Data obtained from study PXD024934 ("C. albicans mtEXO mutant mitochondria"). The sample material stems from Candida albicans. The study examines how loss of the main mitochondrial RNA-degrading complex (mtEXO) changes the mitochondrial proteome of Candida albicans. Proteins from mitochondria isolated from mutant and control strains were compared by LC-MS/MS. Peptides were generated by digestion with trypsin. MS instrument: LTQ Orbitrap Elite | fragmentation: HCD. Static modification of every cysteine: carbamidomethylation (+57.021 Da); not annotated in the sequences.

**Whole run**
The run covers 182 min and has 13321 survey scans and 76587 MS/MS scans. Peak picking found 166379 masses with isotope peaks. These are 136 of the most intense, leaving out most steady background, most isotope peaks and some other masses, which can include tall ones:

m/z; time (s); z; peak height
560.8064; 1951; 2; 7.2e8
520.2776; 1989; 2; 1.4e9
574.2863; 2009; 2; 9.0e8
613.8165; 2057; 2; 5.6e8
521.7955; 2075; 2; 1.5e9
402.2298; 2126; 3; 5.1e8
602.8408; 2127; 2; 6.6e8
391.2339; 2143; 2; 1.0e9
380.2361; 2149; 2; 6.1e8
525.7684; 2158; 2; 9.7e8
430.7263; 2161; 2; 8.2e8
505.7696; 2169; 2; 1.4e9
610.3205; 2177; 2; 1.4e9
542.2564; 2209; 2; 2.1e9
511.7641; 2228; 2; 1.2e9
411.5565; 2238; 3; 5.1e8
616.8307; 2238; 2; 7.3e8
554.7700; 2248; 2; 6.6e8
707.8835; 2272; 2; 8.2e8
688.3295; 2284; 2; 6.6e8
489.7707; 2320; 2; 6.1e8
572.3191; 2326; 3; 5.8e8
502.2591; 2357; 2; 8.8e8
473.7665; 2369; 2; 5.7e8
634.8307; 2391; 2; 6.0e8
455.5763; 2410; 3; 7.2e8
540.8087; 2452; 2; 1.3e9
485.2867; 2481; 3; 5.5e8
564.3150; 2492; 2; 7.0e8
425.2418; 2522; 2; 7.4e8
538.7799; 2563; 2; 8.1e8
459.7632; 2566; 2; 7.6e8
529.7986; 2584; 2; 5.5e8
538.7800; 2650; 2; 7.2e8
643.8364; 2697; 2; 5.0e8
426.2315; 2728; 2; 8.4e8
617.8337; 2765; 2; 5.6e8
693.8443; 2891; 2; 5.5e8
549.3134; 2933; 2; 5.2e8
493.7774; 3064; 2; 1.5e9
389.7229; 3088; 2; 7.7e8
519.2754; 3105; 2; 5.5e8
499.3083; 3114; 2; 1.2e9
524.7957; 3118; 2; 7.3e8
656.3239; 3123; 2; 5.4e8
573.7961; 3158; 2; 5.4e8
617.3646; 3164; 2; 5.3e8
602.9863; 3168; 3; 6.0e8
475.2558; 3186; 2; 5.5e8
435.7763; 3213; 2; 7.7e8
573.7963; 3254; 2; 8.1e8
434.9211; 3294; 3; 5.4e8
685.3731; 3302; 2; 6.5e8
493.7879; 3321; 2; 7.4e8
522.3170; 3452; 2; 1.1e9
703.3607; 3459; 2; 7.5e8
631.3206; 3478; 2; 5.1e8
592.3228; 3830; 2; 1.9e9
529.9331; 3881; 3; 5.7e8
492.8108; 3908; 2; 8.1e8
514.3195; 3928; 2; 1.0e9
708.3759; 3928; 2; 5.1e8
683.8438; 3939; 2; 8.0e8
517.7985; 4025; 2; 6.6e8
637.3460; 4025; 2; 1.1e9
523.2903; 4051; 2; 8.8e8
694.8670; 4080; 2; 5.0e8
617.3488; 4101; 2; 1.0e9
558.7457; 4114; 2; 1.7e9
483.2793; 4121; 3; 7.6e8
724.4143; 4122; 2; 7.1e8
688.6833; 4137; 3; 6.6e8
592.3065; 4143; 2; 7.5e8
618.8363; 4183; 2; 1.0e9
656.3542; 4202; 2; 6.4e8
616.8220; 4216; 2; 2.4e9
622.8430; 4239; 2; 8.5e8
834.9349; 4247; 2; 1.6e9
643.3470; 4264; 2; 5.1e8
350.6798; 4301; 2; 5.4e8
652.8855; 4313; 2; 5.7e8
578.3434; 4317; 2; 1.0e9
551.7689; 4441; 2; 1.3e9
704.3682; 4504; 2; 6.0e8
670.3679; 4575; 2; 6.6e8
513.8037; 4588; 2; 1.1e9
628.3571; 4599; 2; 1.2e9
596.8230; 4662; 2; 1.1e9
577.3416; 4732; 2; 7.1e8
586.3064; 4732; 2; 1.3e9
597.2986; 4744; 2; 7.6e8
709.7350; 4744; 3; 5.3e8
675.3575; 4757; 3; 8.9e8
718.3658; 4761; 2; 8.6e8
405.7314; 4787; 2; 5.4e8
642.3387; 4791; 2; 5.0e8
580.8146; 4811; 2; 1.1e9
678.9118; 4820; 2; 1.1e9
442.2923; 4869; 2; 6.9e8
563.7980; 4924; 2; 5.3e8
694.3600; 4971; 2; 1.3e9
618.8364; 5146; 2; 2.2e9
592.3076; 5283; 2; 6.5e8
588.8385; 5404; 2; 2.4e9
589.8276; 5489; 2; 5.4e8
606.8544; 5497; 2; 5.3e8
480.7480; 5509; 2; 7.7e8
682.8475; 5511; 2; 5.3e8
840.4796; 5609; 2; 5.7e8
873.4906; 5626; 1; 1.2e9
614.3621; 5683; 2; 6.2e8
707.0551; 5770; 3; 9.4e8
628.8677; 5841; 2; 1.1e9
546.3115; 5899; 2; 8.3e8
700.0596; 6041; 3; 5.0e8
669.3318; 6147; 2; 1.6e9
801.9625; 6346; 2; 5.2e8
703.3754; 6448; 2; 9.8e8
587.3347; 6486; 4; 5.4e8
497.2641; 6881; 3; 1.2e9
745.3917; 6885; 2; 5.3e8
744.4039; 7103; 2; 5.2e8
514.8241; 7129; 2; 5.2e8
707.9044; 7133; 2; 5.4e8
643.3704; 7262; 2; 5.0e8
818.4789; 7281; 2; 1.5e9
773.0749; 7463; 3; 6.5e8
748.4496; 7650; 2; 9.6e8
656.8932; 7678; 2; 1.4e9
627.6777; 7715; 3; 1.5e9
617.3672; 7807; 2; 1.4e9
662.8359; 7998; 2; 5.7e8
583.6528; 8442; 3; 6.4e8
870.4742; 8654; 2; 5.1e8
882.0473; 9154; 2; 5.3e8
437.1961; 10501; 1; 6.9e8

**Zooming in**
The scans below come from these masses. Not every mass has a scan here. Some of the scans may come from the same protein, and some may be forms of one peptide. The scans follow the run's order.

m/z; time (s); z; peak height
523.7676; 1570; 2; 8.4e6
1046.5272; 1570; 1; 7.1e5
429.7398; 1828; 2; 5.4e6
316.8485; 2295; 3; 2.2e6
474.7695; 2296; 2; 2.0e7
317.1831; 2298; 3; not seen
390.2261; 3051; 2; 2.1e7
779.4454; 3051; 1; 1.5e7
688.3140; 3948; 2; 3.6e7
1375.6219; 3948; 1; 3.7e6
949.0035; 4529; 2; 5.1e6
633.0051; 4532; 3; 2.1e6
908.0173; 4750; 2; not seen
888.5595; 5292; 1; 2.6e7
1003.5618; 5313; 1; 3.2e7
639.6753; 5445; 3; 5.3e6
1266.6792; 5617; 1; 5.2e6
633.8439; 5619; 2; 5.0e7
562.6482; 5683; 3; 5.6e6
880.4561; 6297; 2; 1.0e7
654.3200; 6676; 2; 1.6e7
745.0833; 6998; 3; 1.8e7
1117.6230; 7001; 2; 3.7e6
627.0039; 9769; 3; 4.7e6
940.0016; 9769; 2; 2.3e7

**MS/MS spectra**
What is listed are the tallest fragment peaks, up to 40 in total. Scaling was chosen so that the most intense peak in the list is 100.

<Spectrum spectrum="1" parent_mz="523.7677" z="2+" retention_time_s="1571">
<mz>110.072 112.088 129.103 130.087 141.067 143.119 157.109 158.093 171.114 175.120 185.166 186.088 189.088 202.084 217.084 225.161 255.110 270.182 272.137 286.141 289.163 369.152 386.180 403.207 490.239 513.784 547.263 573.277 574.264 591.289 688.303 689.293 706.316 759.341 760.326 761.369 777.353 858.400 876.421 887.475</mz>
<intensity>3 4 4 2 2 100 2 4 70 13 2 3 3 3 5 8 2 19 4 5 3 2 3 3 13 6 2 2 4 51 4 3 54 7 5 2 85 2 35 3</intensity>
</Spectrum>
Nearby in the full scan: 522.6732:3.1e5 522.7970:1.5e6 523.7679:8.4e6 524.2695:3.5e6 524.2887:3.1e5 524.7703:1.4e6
Likeliest peptide: GIVADTSNNR 99%
Fragment ions: 175.120 [y1]; 289.163 [y2]; 403.207 [y3]; 490.239 [y4]; 591.289 [y5]; 706.316 [y6]; 777.353 [y7]; 876.421 [y8]; 171.114 [b2]; 270.182 [b3]; 157.109 [y1-H2O]; 158.093 [y1-NH3]; 272.137 [y2-NH3]; 386.180 [y3-NH3]; 573.277 [y5-H2O]; 574.264 [y5-NH3]; 688.303 [y6-H2O]; 689.293 [y6-NH3]; 759.341 [y7-H2O]; 760.326 [y7-NH3]; 143.119 [a2]; 189.088 [int(TS)]; 202.084 [int(SN)]; 217.084 [int(DT)]; 286.141 [int(VAD)]; 112.088 [Imm-R-NH3]

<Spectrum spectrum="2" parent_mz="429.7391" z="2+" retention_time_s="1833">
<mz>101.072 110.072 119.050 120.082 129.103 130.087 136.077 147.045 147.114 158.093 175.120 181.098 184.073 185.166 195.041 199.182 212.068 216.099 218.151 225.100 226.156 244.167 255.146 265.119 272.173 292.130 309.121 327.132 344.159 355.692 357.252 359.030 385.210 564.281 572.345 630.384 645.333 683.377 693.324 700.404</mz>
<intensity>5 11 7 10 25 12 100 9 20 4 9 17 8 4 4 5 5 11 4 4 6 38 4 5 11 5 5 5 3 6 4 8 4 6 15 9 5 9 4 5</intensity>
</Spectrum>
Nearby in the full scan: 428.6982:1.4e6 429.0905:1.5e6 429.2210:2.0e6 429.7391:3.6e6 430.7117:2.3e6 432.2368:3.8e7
Likeliest peptide: NNPSSLVK 90%
Fragment ions: 147.114 [y1]; 630.384 [y6]; 129.103 [y1-H2O]; 130.087 [y1-NH3]; 212.068 [b2-NH3]; 309.121 [b3-NH3]

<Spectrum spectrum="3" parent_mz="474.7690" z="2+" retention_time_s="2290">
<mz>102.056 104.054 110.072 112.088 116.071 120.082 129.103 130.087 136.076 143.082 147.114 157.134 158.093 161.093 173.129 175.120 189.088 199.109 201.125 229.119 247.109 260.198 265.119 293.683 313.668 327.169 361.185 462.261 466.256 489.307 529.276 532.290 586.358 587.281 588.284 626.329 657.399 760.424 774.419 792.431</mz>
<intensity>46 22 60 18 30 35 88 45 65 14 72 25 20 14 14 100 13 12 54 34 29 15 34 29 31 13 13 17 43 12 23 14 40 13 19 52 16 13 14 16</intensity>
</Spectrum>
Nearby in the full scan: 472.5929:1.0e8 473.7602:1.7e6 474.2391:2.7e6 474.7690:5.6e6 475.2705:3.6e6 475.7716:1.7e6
Likeliest peptide: RVEFIER 95%
Fragment ions: 175.120 [y1]; 792.431 [y6]; 532.290 [b4]; 774.419 [b6]; 158.093 [y1-NH3]; 466.256 [precursor-NH3^2]; 102.056 [Imm-E]; 112.088 [Imm-R-NH3]; 120.082 [Imm-F]

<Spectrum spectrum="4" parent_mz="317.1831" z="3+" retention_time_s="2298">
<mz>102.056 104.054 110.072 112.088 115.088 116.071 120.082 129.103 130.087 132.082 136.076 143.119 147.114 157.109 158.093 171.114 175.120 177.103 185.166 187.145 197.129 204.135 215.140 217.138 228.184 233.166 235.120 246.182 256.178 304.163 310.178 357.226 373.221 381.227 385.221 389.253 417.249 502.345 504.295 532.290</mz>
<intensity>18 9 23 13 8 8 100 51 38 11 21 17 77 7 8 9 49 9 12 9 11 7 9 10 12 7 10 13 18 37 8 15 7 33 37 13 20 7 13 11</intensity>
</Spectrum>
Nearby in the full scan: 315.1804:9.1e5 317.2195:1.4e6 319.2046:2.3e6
Likeliest peptide: RVEFIER with an M+1 precursor 98%
Fragment ions: 175.120 [y1]; 304.163 [y2]; 417.249 [y3]; 256.178 [b2]; 385.221 [b3]; 532.290 [b4]; 157.109 [y1-H2O]; 158.093 [y1-NH3]; 228.184 [a2]; 357.226 [a3]; 504.295 [a4]; 102.056 [Imm-E]; 112.088 [Imm-R-NH3]; 120.082 [Imm-F]

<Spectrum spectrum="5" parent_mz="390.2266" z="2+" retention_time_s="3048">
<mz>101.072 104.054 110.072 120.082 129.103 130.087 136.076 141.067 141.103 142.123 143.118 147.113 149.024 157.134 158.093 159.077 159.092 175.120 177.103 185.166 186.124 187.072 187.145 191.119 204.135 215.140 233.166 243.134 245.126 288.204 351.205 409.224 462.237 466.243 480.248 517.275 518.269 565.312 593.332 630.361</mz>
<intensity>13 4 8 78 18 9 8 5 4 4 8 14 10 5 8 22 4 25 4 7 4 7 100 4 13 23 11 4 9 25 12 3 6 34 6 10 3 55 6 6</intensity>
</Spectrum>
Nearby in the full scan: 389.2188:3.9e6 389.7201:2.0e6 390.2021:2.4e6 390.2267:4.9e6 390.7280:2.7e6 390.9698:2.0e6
Likeliest peptide: TLVGFSR 98%
Fragment ions: 175.120 [y1]; 409.224 [y3]; 466.243 [y4]; 565.312 [y5]; 215.140 [b2]; 158.093 [y1-NH3]; 245.126 [y2-NH3]; 187.145 [a2]; 120.082 [Imm-F]

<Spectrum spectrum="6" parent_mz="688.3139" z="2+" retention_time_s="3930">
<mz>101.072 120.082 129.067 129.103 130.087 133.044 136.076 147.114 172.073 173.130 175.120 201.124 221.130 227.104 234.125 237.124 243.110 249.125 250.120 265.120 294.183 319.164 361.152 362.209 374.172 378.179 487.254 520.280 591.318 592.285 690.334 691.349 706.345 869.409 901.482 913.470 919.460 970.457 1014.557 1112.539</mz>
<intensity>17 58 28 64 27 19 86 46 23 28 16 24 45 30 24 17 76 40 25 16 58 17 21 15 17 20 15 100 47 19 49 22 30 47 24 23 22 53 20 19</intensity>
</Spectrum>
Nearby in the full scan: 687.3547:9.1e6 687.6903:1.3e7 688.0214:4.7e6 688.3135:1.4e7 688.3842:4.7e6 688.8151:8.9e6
Likeliest peptide: AGNYTYDAPEFK 99%
Fragment ions: 147.114 [y1]; 294.183 [y2]; 520.280 [y4]; 591.318 [y5]; 706.345 [y6]; 869.409 [y7]; 970.457 [y8]; 129.067 [b2]; 243.110 [b3]; 129.103 [y1-H2O]; 130.087 [y1-NH3]; 101.072 [a2]; 172.073 [int(GN)]; 227.104 [int(PE)]; 237.124 [int(YT-CO)]; 265.120 [int(YT)]; 374.172 [int(PEF)]; 120.082 [Imm-F]; 136.076 [Imm-Y]

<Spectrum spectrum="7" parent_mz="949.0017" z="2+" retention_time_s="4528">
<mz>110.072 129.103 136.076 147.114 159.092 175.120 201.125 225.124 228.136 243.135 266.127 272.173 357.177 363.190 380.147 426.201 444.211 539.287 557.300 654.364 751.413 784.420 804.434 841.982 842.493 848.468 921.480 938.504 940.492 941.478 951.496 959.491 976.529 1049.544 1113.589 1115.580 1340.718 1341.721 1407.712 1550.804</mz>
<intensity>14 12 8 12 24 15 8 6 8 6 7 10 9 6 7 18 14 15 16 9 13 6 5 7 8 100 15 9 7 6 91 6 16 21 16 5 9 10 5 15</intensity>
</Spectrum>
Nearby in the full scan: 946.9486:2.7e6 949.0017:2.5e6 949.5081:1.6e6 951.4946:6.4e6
Likeliest peptide: (+42.01)-SINSINIHQPPPPSTPR 99%
Fragment ions: 175.120 [y1]; 272.173 [y2]; 654.364 [y6]; 751.413 [y7]; 848.468 [y8]; 976.529 [y9]; 1113.589 [y10]; 243.135 [b2]; 357.177 [b3]; 444.211 [b4]; 557.300 [b5]; 784.420 [b7]; 921.480 [b8]; 1049.544 [b9]; 1340.718 [b12]; 959.491 [y9-NH3]; 225.124 [b2-H2O]; 426.201 [b4-H2O]; 539.287 [b5-H2O]; 940.492 [precursor-NH3^2]; 201.125 [int(SI)]; 228.136 [int(IN)]; 266.127 [int(HQ)]; 110.072 [Imm-H]; 1341.721 [b12 13C]

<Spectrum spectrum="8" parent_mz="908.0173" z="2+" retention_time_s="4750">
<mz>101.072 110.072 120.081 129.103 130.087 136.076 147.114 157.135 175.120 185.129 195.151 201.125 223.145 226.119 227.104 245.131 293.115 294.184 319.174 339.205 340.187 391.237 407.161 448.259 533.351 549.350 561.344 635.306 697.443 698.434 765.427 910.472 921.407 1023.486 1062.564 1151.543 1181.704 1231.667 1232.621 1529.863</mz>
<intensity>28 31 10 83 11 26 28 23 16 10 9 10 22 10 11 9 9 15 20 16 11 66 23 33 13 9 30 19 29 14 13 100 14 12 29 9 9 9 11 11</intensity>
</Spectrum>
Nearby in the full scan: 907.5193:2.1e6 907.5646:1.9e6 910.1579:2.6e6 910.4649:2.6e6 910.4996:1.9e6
Likeliest peptide: KLDLLSLQYSQHQIK with an M+1 precursor 50%
Fragment ions: 147.114 [y1]; 1231.667 [y10]; 129.103 [y1-H2O]; 130.087 [y1-NH3]; 339.205 [b3-H2O]; 340.187 [b3-NH3]; 101.072 [Imm-Q]; 110.072 [Imm-H]; 136.076 [Imm-Y]

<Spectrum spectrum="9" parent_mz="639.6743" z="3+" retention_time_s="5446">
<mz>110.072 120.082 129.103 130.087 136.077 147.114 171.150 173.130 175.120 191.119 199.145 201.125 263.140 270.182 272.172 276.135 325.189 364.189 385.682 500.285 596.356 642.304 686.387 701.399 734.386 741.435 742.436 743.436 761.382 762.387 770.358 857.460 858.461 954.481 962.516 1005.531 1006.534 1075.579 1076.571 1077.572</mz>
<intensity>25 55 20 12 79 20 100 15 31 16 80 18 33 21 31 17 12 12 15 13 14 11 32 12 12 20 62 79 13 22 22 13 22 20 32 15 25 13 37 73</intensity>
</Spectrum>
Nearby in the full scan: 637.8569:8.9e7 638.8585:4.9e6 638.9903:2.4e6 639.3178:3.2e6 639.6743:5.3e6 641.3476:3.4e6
Likeliest peptide: RADQGNQLAYLSVVEPR with an M+1 precursor 90%
Fragment ions: 175.120 [y1]; 272.172 [y2]; 500.285 [y4]; 686.387 [y6]; 642.304 [b6]; 770.358 [b7]; 385.682 [b7^2]; 954.481 [b9]; 364.189 [int(YLS)]; 136.077 [Imm-Y]

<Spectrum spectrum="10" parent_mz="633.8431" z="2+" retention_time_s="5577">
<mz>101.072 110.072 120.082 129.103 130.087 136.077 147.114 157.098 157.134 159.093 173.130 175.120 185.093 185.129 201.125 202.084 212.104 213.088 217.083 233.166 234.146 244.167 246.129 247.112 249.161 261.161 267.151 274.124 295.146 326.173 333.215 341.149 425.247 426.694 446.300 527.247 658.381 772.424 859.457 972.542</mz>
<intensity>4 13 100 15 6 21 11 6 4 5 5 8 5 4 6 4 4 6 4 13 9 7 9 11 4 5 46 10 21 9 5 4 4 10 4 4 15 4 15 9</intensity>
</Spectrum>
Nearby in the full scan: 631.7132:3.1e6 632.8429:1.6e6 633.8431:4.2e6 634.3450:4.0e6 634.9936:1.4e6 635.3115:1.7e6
Likeliest peptide: FFISNPDLVSK 99%
Fragment ions: 147.114 [y1]; 234.146 [y2]; 333.215 [y3]; 446.300 [y4]; 658.381 [y6]; 772.424 [y7]; 859.457 [y8]; 972.542 [y9]; 295.146 [b2]; 129.103 [y1-H2O]; 130.087 [y1-NH3]; 267.151 [a2]; 173.130 [int(IS-CO)]; 185.093 [int(PD-CO)]; 201.125 [int(IS)]; 202.084 [int(SN)]; 212.104 [int(NP)]; 213.088 [int(PD)]; 233.166 [int(FI-CO)]; 261.161 [int(FI)]; 326.173 [int(PDL)]; 120.082 [Imm-F]

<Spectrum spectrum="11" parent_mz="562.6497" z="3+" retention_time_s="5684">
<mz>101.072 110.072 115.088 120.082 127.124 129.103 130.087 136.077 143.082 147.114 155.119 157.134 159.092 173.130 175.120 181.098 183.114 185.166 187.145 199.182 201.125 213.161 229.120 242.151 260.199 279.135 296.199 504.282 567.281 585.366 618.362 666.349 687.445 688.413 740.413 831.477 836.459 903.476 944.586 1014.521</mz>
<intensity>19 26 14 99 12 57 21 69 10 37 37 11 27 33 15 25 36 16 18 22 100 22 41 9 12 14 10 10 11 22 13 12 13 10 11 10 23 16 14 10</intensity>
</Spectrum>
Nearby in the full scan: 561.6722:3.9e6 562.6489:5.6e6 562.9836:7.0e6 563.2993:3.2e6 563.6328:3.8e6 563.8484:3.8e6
Likeliest peptide: LDLLSLQYSQHQIK 90%
Fragment ions: 147.114 [y1]; 260.199 [y2]; 740.413 [y6]; 903.476 [y7]; 229.120 [b2]; 129.103 [y1-H2O]; 130.087 [y1-NH3]; 201.125 [a2]; 101.072 [Imm-Q]; 110.072 [Imm-H]; 136.077 [Imm-Y]

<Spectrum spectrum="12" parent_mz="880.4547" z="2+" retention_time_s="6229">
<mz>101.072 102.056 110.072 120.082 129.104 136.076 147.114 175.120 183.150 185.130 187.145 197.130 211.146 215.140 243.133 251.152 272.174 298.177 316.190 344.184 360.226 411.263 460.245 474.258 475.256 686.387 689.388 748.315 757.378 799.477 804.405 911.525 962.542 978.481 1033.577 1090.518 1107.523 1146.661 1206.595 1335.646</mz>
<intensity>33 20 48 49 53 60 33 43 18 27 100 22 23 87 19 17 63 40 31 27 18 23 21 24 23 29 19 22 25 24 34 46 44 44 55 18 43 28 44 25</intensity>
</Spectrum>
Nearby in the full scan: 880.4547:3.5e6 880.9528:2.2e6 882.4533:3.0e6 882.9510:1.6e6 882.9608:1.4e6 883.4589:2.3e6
Likeliest peptide: ADQGNQLAYLSVVEPR 90%
Fragment ions: 175.120 [y1]; 272.174 [y2]; 686.387 [y6]; 799.477 [y7]; 962.542 [y8]; 1033.577 [y9]; 1146.661 [y10]; 101.072 [Imm-Q]; 102.056 [Imm-E]; 136.076 [Imm-Y]

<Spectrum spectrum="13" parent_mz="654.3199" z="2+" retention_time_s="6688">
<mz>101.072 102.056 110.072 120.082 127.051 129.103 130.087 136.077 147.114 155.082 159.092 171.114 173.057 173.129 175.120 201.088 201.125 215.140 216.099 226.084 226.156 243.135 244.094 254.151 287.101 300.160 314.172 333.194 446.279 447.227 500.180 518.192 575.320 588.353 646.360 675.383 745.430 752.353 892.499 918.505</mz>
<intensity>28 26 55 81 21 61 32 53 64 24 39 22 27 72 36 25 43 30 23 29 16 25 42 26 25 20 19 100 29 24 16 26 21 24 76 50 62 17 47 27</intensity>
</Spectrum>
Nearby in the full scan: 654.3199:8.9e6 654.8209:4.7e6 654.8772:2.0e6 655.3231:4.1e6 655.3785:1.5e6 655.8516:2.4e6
Likeliest peptide: GDNEFVAEIWK 99%
Fragment ions: 147.114 [y1]; 333.194 [y2]; 446.279 [y3]; 575.320 [y4]; 646.360 [y5]; 745.430 [y6]; 892.499 [y7]; 173.057 [b2]; 287.101 [b3]; 129.103 [y1-H2O]; 130.087 [y1-NH3]; 171.114 [int(VA)]; 201.088 [int(AE)]; 215.140 [int(EI-CO)]; 216.099 [int(NE-CO)]; 226.084 [int(NE-H2O)]; 243.135 [int(EI)]; 244.094 [int(NE)]; 300.160 [int(VAE)]; 314.172 [int(AEI)]; 447.227 [int(EFVA)]; 102.056 [Imm-E]; 120.082 [Imm-F]; 159.092 [Imm-W]

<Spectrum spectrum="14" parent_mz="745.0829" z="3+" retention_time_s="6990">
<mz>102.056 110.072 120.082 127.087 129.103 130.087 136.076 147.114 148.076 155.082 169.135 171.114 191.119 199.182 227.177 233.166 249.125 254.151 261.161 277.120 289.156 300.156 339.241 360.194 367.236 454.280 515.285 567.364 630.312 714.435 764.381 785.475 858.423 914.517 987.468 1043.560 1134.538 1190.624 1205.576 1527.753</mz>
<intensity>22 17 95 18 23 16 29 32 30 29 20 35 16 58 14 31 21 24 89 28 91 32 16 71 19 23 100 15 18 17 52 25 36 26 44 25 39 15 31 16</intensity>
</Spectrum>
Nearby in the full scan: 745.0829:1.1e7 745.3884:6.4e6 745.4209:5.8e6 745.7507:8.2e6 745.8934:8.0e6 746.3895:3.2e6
Likeliest peptide: LIGPVLLPQDHDEAYLNVVK 60%
Fragment ions: 147.114 [y1]; 1527.753 [y13]; 764.381 [y13^2]; 227.177 [b2]; 129.103 [y1-H2O]; 130.087 [y1-NH3]; 199.182 [a2]; 102.056 [Imm-E]; 110.072 [Imm-H]; 136.076 [Imm-Y]
Another precursor seems to contribute: IGEFEEAFLGHLK, 2+, precursor 745.39. Ions: 171.114 [b2]; 300.156 [b3]; 454.280 [y4]; 567.364 [y5]; 714.435 [y6]; 1190.624 [y10]

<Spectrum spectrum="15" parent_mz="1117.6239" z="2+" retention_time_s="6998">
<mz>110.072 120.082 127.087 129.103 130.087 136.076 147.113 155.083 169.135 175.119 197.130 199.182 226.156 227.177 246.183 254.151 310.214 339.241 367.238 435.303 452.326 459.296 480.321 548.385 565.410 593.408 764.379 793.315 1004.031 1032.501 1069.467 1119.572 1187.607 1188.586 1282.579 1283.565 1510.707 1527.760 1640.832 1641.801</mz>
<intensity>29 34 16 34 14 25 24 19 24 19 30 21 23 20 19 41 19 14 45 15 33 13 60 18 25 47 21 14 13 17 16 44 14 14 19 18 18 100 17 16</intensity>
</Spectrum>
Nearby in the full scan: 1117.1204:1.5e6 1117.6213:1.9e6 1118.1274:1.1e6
Likeliest peptide: LIGPVLLPQDHDEAYLNVVK with an M+1 precursor 90%
Fragment ions: 147.113 [y1]; 246.183 [y2]; 459.296 [y4]; 1187.607 [y10]; 1527.760 [y13]; 764.379 [y13^2]; 1640.832 [y14]; 1004.031 [y18^2]; 227.177 [b2]; 480.321 [b5]; 593.408 [b6]; 129.103 [y1-H2O]; 130.087 [y1-NH3]; 1510.707 [y13-NH3]; 199.182 [a2]; 452.326 [a5]; 565.410 [a6]; 127.087 [int(GP-CO)]; 155.083 [int(GP)]; 169.135 [int(PV-CO)]; 197.130 [int(PV)]; 254.151 [int(GPV)]; 310.214 [int(PVL)]; 367.238 [int(IGPV)]; 110.072 [Imm-H]; 136.076 [Imm-Y]

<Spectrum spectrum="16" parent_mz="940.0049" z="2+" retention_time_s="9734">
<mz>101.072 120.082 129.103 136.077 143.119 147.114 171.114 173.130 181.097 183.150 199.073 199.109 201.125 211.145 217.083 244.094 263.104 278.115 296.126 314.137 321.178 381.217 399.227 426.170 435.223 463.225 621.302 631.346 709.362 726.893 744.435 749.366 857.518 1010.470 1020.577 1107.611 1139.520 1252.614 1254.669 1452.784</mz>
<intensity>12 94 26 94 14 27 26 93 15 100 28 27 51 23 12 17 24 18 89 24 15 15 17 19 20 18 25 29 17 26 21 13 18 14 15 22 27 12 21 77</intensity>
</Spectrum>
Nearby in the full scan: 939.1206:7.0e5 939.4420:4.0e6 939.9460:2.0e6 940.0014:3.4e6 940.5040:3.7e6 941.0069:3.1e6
Likeliest peptide: ESPIPTFSYLINELQK 99%
Fragment ions: 147.114 [y1]; 631.346 [y5]; 744.435 [y6]; 857.518 [y7]; 1020.577 [y8]; 1107.611 [y9]; 1254.669 [y10]; 1452.784 [y12]; 726.893 [y12^2]; 217.083 [b2]; 314.137 [b3]; 129.103 [y1-H2O]; 199.073 [b2-H2O]; 296.126 [b3-H2O]; 171.114 [int(PT-CO)]; 181.097 [int(PT-H2O)]; 183.150 [int(PI-CO)]; 199.109 [int(PT)]; 211.145 [int(PI)]; 244.094 [int(NE)]; 709.362 [int(PTFSYL)]; 101.072 [Imm-Q]; 120.082 [Imm-F]; 136.077 [Imm-Y]
Another precursor seems to contribute: SIFDYIENFQWNSSK, 2+, precursor 939.44. Ions: 201.125 [b2]; 321.178 [y3]; 435.223 [y4]; 463.225 [b4]; 621.302 [y5]; 749.366 [y6]; 1010.470 [y8]; 1139.520 [y9]

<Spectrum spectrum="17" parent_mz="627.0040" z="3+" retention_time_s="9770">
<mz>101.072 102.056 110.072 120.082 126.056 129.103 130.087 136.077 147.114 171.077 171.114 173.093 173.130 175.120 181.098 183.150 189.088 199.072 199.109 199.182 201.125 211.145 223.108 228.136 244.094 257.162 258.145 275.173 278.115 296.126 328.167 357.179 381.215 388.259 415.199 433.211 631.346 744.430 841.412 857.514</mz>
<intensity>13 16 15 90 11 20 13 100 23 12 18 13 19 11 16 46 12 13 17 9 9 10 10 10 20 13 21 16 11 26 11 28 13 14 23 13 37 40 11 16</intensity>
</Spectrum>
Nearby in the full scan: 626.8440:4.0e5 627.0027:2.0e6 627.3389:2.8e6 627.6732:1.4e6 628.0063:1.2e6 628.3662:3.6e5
The same neutral mass as scan 16, at another charge. Shared peaks include that scan's y1, y5, y6 and y7.
Likeliest peptide: ESPIPTFSYLINELQK 90%
Fragment ions: 147.114 [y1]; 275.173 [y2]; 388.259 [y3]; 631.346 [y5]; 744.430 [y6]; 857.514 [y7]; 129.103 [y1-H2O]; 130.087 [y1-NH3]; 257.162 [y2-H2O]; 258.145 [y2-NH3]; 199.072 [b2-H2O]; 296.126 [b3-H2O]; 841.412 [b8-H2O]; 102.056 [a1]; 189.088 [a2]; 171.114 [int(PT-CO)]; 181.098 [int(PT-H2O)]; 183.150 [int(PI-CO)]; 199.109 [int(PT)]; 211.145 [int(PI)]; 228.136 [int(IN)]; 244.094 [int(NE)]; 357.179 [int(INE)]; 433.211 [int(PTFS)]; 101.072 [Imm-Q]; 120.082 [Imm-F]; 136.077 [Imm-Y]

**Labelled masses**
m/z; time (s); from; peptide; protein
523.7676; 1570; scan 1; GIVADTSNNR; Probable NADPH dehydrogenase (Q5A4J9)
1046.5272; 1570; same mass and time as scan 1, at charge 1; GIVADTSNNR; Probable NADPH dehydrogenase (Q5A4J9)
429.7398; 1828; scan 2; NNPSSLVK; Probable NADPH dehydrogenase (Q5A4J9)
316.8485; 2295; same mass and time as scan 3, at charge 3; RVEFIER; YKE2
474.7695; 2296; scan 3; RVEFIER; YKE2
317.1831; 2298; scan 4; RVEFIER with an M+1 precursor; YKE2
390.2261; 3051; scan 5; TLVGFSR; Probable NADPH dehydrogenase (Q5A4J9)
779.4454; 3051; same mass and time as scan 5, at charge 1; TLVGFSR; Probable NADPH dehydrogenase (Q5A4J9)
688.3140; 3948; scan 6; AGNYTYDAPEFK; Probable NADPH dehydrogenase (Q5A4J9)
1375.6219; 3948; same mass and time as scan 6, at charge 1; AGNYTYDAPEFK; Probable NADPH dehydrogenase (Q5A4J9)
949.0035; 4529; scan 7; (+42.01)-SINSINIHQPPPPSTPR; YKE2
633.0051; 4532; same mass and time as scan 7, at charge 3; (+42.01)-SINSINIHQPPPPSTPR; YKE2
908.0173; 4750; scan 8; KLDLLSLQYSQHQIK with an M+1 precursor (only a guess); YKE2, if the peptide is right
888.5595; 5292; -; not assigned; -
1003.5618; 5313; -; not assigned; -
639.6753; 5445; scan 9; RADQGNQLAYLSVVEPR with an M+1 precursor; Probable NADPH dehydrogenase (Q5A4J9)
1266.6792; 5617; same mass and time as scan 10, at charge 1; FFISNPDLVSK; Probable NADPH dehydrogenase (Q5A4J9)
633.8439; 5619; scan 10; FFISNPDLVSK; Probable NADPH dehydrogenase (Q5A4J9)
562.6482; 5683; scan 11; LDLLSLQYSQHQIK; YKE2
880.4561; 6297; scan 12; ADQGNQLAYLSVVEPR; Probable NADPH dehydrogenase (Q5A4J9)
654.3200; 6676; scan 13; GDNEFVAEIWK; Probable NADPH dehydrogenase (Q5A4J9)
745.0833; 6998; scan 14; LIGPVLLPQDHDEAYLNVVK (uncertain); YKE2, if the peptide is right
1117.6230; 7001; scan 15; LIGPVLLPQDHDEAYLNVVK with an M+1 precursor; YKE2
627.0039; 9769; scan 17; ESPIPTFSYLINELQK; Probable NADPH dehydrogenase (Q5A4J9)
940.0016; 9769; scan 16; ESPIPTFSYLINELQK; Probable NADPH dehydrogenase (Q5A4J9)

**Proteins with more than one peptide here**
- Scans 1, 2, 5, 6, 9, 10, 12, 13, 16 and 17: 9 peptides of Probable NADPH dehydrogenase (CAALFM_C601420CA, Q5A4J9). These scans cover residues 258-290, 304-314, 320-359 and 362-369 of its 413 residues.
- Scans 3, 4, 7, 11 and 15: 4 peptides of Tubulin-binding prefolding complex subunit (YKE2, A0A1D8PU06). These scans cover residues 2-18, 31-44 and 97-123 of its 167 residues. Scans 8 and 14 may belong here too.